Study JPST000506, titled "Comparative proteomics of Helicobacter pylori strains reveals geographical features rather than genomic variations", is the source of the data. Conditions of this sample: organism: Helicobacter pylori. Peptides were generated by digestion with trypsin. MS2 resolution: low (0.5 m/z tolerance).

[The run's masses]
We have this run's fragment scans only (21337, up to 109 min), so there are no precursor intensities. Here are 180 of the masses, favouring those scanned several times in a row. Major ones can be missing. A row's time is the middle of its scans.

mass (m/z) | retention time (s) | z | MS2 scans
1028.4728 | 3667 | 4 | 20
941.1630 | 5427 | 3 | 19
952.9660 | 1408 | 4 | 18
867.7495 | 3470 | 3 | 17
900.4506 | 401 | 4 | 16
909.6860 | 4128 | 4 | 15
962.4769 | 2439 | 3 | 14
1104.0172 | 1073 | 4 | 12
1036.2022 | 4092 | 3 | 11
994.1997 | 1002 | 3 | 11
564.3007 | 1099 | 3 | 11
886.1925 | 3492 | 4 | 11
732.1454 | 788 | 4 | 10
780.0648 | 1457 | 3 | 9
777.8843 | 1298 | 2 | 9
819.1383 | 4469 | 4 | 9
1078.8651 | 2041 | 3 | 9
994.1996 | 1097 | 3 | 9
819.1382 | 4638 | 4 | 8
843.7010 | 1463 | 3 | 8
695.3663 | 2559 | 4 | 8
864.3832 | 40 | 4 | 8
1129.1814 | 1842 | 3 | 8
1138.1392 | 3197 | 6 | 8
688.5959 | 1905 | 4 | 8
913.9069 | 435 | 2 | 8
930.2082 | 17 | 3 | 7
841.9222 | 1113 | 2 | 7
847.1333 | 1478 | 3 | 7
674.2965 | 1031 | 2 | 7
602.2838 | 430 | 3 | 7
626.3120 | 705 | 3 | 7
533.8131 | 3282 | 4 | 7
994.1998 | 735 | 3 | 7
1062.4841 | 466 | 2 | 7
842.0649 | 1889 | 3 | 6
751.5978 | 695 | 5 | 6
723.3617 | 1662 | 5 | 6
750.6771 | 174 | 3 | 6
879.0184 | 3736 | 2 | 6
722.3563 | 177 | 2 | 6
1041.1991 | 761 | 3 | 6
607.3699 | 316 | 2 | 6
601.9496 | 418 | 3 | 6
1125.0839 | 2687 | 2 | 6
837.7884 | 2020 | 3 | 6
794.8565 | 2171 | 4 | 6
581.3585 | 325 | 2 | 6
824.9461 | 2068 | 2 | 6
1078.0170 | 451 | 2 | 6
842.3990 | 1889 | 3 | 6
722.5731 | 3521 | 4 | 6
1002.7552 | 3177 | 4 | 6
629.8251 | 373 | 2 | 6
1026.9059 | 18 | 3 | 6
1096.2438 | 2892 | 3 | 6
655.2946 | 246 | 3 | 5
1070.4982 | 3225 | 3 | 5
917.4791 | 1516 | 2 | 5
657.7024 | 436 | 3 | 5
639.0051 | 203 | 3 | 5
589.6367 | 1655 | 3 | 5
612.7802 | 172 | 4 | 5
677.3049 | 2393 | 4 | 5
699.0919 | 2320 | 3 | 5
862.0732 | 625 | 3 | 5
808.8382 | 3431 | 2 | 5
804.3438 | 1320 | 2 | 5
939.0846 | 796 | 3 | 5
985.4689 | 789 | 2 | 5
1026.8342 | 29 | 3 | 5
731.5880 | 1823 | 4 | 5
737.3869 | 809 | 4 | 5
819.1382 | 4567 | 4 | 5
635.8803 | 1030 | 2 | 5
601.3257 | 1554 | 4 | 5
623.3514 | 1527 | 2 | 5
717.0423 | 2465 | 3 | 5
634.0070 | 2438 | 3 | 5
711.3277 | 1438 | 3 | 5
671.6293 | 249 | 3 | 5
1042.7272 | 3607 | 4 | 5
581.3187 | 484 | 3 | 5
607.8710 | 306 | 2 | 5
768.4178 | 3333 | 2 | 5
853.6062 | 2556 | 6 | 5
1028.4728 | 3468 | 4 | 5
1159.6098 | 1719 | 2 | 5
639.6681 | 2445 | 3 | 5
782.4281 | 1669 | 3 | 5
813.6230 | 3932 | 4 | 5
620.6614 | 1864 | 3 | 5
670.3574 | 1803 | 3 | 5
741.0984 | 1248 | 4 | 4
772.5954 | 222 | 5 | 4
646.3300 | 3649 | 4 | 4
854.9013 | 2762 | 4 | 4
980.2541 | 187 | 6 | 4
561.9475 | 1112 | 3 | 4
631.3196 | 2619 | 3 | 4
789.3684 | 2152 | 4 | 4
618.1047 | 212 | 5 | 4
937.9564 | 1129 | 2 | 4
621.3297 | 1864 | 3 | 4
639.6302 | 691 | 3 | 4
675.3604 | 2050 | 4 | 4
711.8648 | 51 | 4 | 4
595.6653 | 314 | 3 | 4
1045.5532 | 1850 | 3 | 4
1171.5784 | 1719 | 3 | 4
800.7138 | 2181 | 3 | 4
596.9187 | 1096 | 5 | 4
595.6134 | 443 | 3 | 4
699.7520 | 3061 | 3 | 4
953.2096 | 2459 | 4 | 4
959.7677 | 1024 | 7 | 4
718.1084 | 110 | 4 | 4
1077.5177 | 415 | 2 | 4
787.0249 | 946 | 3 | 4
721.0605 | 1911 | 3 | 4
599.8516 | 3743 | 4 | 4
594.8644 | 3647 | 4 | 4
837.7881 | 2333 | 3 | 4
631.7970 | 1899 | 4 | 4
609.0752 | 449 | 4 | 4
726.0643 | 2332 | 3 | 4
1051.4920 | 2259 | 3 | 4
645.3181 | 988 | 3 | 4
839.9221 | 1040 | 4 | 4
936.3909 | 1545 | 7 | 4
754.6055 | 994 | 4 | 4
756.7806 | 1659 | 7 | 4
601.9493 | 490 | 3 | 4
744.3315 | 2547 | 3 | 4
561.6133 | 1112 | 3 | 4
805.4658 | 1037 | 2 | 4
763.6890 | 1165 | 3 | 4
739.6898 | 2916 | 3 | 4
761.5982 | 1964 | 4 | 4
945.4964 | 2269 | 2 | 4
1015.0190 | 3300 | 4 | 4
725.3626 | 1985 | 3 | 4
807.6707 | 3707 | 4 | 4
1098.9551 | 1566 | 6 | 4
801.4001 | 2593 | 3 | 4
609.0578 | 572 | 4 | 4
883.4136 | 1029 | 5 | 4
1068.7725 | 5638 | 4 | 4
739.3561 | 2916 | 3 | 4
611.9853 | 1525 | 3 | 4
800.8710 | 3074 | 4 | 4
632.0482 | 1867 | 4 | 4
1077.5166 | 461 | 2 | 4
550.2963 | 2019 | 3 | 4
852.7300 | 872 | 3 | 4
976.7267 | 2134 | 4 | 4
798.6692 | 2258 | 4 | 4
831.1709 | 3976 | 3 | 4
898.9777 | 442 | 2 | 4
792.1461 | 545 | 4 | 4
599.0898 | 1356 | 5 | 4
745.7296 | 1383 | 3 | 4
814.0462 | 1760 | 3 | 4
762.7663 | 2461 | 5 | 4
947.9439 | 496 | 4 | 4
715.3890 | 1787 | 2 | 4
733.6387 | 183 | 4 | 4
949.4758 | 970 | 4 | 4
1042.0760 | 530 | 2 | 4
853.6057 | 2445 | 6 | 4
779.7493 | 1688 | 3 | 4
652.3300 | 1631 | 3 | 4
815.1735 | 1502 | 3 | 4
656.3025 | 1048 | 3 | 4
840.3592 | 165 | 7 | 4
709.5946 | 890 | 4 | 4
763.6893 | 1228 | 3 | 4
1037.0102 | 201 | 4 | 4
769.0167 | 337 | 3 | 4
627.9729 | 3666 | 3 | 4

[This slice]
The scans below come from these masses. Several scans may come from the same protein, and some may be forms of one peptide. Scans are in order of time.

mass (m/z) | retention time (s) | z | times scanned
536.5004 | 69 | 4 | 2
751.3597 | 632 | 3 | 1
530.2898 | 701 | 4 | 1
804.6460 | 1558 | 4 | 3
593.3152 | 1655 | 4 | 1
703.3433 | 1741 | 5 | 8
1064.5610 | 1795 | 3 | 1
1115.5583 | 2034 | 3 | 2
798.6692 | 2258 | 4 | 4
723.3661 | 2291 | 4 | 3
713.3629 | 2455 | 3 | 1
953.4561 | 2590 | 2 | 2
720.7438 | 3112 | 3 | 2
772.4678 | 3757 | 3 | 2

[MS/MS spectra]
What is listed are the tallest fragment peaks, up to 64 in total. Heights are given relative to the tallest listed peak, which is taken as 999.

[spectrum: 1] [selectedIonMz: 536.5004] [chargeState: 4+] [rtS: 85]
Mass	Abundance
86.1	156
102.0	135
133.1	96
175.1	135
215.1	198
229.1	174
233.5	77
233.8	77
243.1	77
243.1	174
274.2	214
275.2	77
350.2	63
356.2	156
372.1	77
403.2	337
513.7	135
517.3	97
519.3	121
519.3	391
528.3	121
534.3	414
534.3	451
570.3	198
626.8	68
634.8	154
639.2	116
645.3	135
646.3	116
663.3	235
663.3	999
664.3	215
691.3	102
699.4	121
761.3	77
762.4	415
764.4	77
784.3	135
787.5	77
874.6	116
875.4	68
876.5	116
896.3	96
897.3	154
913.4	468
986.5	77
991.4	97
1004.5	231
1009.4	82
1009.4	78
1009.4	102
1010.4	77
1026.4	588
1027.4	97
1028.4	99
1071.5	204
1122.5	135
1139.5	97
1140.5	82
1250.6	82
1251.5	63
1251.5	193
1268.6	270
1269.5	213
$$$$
Hits:
* MADKRC(cam)IQEVFESLC(cam)QK picked at isotope +1 0.45
* MADKRC(cam)IQ(deam)EVFESLC(cam)QK 0.20
* something unlisted 0.35
Either deamidation, or the instrument picked a heavier isotope.
Fragment annotation under the best match:
Imm-L/I	86.1
a2	175.1
y9²⁺ or b14³⁺	570.3
y10²⁺	634.8
y11²⁺	691.3
b6	762.4
y6	764.4
y14²⁺	913.4
b8-NH3	986.5
y9-NH3	1122.5
y9	1139.5
y9+i	1140.5
y10-NH3	1250.6
y10-NH3+i	1251.5

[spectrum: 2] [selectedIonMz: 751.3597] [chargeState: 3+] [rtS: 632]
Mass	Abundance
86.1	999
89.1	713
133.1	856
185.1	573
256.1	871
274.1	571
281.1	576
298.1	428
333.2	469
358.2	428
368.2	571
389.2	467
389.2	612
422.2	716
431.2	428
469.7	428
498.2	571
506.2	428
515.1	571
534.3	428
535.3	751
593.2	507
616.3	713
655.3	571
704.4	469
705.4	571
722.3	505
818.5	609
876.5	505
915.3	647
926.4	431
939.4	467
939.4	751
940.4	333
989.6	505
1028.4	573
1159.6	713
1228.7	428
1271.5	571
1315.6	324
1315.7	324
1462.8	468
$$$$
Hits:
* NGMTNEEM(ox)QVLLLM(ox)INNKK 0.30
* NGM(ox)TNEEMQVLLLM(ox)INNKK 0.30
* something unlisted 0.40
The doubt is over which residue is modified.
Fragment annotation under the best match:
Imm-L/I	86.1
y3	389.2
y5	616.3
y7	876.5
y8	989.6

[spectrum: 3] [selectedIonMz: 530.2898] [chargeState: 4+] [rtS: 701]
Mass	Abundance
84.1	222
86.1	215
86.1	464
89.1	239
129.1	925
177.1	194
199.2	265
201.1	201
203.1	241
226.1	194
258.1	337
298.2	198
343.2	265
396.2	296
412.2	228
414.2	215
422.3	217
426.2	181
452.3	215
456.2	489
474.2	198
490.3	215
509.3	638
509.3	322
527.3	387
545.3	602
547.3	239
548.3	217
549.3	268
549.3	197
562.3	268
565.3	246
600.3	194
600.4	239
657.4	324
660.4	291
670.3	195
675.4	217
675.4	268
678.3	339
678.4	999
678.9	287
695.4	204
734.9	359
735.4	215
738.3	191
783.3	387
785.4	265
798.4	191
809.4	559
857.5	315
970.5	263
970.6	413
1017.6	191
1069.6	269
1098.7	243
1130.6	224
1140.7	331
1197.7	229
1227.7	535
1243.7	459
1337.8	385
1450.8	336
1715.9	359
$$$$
Hits:
* NSVVSGGLAINGGVMLTLFLR 0.55
* KLFGLANTIREQALESAQK picked at isotope +1 0.05
* something unlisted 0.40
More than one peptide fits the precursor and some of the fragments.
Fragment annotation under the best match:
Imm-L/I	86.1
b6-NH3	527.3
b15²⁺	678.9
b16²⁺	735.4
b9	785.4
b12	1069.6

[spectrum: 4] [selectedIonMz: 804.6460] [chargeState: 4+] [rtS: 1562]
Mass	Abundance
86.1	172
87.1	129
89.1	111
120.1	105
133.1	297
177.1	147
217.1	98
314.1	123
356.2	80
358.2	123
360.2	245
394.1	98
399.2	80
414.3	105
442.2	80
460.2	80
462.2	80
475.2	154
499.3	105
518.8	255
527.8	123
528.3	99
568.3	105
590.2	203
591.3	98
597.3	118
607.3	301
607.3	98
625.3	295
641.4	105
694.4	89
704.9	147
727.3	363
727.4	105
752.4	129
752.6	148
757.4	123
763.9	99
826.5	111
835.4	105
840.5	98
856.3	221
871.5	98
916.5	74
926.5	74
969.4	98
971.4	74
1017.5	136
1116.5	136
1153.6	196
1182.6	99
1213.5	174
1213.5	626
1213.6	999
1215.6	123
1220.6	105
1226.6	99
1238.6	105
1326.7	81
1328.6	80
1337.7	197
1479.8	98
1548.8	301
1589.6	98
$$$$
Hits: none found

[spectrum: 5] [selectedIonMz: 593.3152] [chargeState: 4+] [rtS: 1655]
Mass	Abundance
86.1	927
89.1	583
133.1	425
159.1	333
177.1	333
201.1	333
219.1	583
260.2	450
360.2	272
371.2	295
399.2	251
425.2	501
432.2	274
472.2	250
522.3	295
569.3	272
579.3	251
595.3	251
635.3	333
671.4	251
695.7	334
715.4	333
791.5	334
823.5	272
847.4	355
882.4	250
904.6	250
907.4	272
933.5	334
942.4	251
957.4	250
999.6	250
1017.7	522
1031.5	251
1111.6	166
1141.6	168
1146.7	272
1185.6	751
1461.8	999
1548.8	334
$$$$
Hits:
* LGYYLFNAQSSALFILHTALK 0.90
Fragment annotation:
Imm-L/I	86.1
y2	260.2
y4	432.2
y8²⁺ or b8²⁺	472.2
y5	569.3
b10²⁺	579.3
b8 or y8	942.4

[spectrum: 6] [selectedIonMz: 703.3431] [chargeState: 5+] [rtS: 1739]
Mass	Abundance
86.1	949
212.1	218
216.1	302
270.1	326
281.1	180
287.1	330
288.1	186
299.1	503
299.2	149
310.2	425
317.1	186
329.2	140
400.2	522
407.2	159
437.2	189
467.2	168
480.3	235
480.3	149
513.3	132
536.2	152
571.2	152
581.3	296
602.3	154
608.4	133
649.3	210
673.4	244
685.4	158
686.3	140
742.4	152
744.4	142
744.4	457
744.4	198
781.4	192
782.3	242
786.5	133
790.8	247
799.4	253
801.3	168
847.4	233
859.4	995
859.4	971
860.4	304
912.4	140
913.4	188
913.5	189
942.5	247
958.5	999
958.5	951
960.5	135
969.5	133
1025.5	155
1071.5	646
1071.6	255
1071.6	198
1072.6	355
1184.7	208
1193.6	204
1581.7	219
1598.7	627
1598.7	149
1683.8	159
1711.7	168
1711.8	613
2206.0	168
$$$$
Hits:
* YDAILEKQGSHIDISQMGIDNLIVDEAHLFK 0.35
* something unlisted 0.65
Fragment annotation:
Imm-L/I	86.1
y3	407.2
y9²⁺	536.2
y6	744.4
y7	859.4
y16-NH3²⁺ or y16-H2O²⁺	913.4
y8	958.5
y9	1071.5
y10	1184.7
b30²⁺	1683.8

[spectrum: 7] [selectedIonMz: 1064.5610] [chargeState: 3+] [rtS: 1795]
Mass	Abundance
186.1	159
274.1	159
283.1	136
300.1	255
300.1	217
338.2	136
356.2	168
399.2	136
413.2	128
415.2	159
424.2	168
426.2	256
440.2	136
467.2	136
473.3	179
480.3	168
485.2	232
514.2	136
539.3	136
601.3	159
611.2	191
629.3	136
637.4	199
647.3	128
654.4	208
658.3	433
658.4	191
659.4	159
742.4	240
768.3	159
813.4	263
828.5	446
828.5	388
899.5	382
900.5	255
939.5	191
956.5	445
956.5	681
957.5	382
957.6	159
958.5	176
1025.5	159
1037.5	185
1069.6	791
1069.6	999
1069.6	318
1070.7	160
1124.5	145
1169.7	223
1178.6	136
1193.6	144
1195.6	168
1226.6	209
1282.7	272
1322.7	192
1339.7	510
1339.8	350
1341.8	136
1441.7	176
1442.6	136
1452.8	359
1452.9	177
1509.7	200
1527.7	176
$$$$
Hits:
* ISFSYLKEVLVIM(ox)C(cam)TGGVSASGFKSLLLR 0.90
Fragment annotation:
y4	514.2
y5	601.3
y21³⁺	742.4
y11	1178.6
b25²⁺	1339.7
b27²⁺	1452.8
b28²⁺	1509.7

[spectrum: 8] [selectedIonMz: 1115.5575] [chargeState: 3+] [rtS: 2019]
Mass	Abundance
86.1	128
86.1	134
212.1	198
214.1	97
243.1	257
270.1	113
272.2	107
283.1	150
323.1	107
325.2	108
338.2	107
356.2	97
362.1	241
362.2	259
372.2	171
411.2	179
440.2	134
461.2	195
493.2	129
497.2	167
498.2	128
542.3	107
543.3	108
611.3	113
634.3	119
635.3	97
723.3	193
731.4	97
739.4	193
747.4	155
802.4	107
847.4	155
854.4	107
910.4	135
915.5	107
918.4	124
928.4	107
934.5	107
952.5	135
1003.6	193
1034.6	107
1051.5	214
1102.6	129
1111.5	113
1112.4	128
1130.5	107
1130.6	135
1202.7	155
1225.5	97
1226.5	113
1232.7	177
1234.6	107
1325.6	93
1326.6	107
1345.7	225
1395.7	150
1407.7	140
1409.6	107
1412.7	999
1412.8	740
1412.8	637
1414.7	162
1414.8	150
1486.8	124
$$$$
Hits:
* YSELGNTYNSITTALSNISNAQSLQNVVSKK 0.90
Fragment annotation:
Imm-L/I	86.1
y3	362.2
y4	461.2
b4	493.2
y5-H2O	542.3
y5-NH3	543.3
y7	802.4
b8-H2O	910.4
b8	928.4
b10-H2O	1111.5
y10	1130.6
b11-NH3	1225.5
b12-H2O	1325.6
b12-NH3	1326.6

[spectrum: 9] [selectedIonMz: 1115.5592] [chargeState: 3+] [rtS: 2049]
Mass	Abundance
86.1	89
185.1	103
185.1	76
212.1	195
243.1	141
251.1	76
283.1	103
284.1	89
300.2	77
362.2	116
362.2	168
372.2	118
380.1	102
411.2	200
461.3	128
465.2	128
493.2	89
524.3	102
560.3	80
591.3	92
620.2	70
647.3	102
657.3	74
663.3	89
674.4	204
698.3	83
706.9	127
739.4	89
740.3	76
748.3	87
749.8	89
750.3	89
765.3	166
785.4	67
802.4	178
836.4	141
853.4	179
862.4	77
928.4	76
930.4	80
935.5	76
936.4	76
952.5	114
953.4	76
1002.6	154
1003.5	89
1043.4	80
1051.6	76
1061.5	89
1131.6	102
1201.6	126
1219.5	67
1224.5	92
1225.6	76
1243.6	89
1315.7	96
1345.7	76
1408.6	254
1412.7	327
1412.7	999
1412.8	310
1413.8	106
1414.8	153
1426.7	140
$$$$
The same precursor as scan 8. The peaks in common include scan 8's b4, b8, y3, y4 and y7.
Hits:
* YSELGNTYNSITTALSNISNAQSLQNVVSKK 0.90
Fragment annotation:
Imm-L/I	86.1
b2	251.1
y3	362.2
b3	380.1
y4	461.3
a4	465.2
b4	493.2
y5	560.3
b6-NH3	647.3
y6-NH3	657.3
y6	674.4
b7-NH3	748.3
b7	765.3
y7-NH3	785.4
y7	802.4
b8	928.4
y9	1002.6
y9+i	1003.5
y30³⁺	1061.5
y11	1201.6
b11-H2O	1224.5
y12	1315.7
y27²⁺ or b13-H2O	1426.7

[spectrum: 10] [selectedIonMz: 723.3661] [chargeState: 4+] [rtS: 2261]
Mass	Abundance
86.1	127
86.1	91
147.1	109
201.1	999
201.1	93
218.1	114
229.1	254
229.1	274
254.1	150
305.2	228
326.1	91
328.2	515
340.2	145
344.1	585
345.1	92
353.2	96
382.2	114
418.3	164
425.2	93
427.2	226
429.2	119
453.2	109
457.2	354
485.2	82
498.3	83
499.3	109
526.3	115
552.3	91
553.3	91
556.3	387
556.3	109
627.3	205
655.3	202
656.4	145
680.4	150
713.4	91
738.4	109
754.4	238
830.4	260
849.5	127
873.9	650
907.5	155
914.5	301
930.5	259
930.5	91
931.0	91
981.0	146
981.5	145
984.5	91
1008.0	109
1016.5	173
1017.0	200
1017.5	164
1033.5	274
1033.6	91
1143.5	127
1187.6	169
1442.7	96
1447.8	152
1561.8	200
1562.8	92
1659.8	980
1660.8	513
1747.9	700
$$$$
Hits: unidentified

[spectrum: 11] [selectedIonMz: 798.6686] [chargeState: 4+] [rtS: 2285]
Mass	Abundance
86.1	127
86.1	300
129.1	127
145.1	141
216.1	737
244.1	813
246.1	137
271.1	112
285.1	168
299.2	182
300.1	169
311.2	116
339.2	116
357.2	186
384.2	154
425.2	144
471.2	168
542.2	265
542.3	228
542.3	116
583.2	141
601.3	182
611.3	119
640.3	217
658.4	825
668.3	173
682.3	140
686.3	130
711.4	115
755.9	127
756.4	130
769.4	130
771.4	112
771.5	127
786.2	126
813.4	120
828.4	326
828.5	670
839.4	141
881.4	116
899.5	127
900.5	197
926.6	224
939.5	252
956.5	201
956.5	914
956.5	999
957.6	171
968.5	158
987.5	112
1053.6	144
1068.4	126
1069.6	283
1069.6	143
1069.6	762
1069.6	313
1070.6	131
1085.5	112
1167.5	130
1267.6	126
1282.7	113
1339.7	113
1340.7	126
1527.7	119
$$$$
Hits:
* ISFSYLKEVLVIM(ox)C(cam)TGGVSASGFKSLLLR 0.90
Fragment annotation:
Imm-L/I	86.1
y2-NH3	271.1
y3-NH3	384.2
y5	601.3
b11²⁺	640.3
b6	711.4
b7	839.4
y17²⁺	900.5
y18²⁺	956.5
b8	968.5
b25²⁺	1339.7

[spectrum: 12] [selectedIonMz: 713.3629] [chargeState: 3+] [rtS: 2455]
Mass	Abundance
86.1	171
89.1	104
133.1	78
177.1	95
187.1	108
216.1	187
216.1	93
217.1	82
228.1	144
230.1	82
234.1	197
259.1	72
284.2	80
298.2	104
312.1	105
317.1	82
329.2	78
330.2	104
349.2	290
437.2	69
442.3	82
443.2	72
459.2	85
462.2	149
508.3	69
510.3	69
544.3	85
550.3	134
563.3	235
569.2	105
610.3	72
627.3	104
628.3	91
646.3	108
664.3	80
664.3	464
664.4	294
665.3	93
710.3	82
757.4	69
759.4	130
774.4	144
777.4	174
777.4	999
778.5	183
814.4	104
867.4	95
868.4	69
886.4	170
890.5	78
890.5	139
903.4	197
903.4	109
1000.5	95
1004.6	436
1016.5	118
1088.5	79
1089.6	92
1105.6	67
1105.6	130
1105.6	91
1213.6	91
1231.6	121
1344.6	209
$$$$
Hits:
* EEYQNLLEFISDLNGILK 0.90
Fragment annotation:
Imm-L/I	86.1
y3²⁺	187.1
b2	259.1
y6²⁺	329.2
b8²⁺	510.3
y5	544.3
b4	550.3
b5-H2O	646.3
b5	664.3
b6-H2O	759.4
b6	777.4
b6+i	778.5
b7	890.5
y17²⁺	1004.6

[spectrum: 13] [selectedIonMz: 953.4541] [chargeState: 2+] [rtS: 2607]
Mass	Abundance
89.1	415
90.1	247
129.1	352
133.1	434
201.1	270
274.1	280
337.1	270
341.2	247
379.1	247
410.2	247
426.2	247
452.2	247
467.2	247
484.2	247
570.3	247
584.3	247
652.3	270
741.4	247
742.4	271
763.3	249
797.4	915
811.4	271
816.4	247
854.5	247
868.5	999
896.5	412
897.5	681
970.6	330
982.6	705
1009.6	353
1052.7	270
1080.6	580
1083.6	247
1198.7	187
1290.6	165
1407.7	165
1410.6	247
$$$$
Hits:
* QKNQAINGGVNQFC(cam)EAK 0.70
* something unlisted 0.30
Fragment annotation:
y1-H2O	129.1
y2-NH3	201.1
b5	570.3
b7	797.4
y15-H2O²⁺	816.4
b8	854.5
y7	896.5
y9	1052.7
y13	1407.7

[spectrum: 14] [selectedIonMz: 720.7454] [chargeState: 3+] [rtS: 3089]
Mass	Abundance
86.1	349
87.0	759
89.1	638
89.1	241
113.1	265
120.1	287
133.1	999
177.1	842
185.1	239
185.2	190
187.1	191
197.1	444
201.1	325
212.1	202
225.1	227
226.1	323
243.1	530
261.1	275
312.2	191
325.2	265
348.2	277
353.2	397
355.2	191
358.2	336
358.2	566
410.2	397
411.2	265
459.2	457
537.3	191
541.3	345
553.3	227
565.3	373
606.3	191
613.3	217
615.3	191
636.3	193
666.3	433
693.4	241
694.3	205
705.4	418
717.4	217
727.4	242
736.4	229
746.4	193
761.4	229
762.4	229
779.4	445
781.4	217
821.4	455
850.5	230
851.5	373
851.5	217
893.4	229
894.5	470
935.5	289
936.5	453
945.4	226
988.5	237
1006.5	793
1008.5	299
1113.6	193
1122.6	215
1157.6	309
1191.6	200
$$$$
Hits: no confident match

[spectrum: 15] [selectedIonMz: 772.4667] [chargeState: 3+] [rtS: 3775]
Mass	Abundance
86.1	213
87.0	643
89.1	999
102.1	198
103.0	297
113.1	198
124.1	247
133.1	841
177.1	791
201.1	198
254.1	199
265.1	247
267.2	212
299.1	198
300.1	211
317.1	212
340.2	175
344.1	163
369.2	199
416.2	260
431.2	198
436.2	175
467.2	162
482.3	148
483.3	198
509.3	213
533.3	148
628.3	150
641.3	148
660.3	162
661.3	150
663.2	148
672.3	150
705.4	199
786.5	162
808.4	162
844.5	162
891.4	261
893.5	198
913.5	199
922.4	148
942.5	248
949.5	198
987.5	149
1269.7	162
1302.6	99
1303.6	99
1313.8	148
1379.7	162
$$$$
Hits:
* IQTITAQTHKRPKLAVILVGK 0.90
Fragment annotation:
Imm-L/I	86.1
y5²⁺	265.1
y4	416.2
b6 or y6	628.3
b15²⁺ or y15²⁺	844.5
y18²⁺	987.5

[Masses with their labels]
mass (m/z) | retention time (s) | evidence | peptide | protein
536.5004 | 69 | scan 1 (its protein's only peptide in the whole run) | MADKRC(cam)IQEVFESLC(cam)QK picked at isotope +1 (only a guess) | D-lactate dehydrogenase (cytochrome) (A0A4Y4XJH9), if the peptide is right (rests on one peptide)
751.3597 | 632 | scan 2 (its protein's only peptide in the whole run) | NGMTNEEM(ox)QVLLLM(ox)INNKK (only a guess) | Uncharacterized protein (A0A3G1LYT8), if the peptide is right (rests on one peptide)
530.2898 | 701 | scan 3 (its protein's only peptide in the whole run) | NSVVSGGLAINGGVMLTLFLR (uncertain) | Putative outer membrane protein (A0A377INW9), if the peptide is right (rests on one peptide)
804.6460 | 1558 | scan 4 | not assigned | -
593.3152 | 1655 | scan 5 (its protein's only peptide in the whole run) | LGYYLFNAQSSALFILHTALK | Uncharacterized protein (A0A2A6TA38) (rests on one peptide)
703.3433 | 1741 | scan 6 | YDAILEKQGSHIDISQMGIDNLIVDEAHLFK (only a guess) | -
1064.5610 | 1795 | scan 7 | ISFSYLKEVLVIM(ox)C(cam)TGGVSASGFKSLLLR | a variant or close relative of Glycosyltransferase (A0AAE7TRV9)
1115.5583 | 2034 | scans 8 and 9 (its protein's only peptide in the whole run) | YSELGNTYNSITTALSNISNAQSLQNVVSKK | babB (rests on one peptide)
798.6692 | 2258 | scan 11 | ISFSYLKEVLVIM(ox)C(cam)TGGVSASGFKSLLLR | a variant or close relative of Glycosyltransferase (A0AAE7TRV9)
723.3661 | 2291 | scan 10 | not assigned | -
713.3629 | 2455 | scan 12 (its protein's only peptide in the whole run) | EEYQNLLEFISDLNGILK | a variant or close relative of gyrA (rests on one peptide)
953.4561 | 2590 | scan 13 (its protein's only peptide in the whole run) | QKNQAINGGVNQFC(cam)EAK (uncertain) | babC, if the peptide is right (rests on one peptide)
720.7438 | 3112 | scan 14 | not assigned | -
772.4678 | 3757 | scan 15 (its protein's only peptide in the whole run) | IQTITAQTHKRPKLAVILVGK | a variant or close relative of folD (rests on one peptide)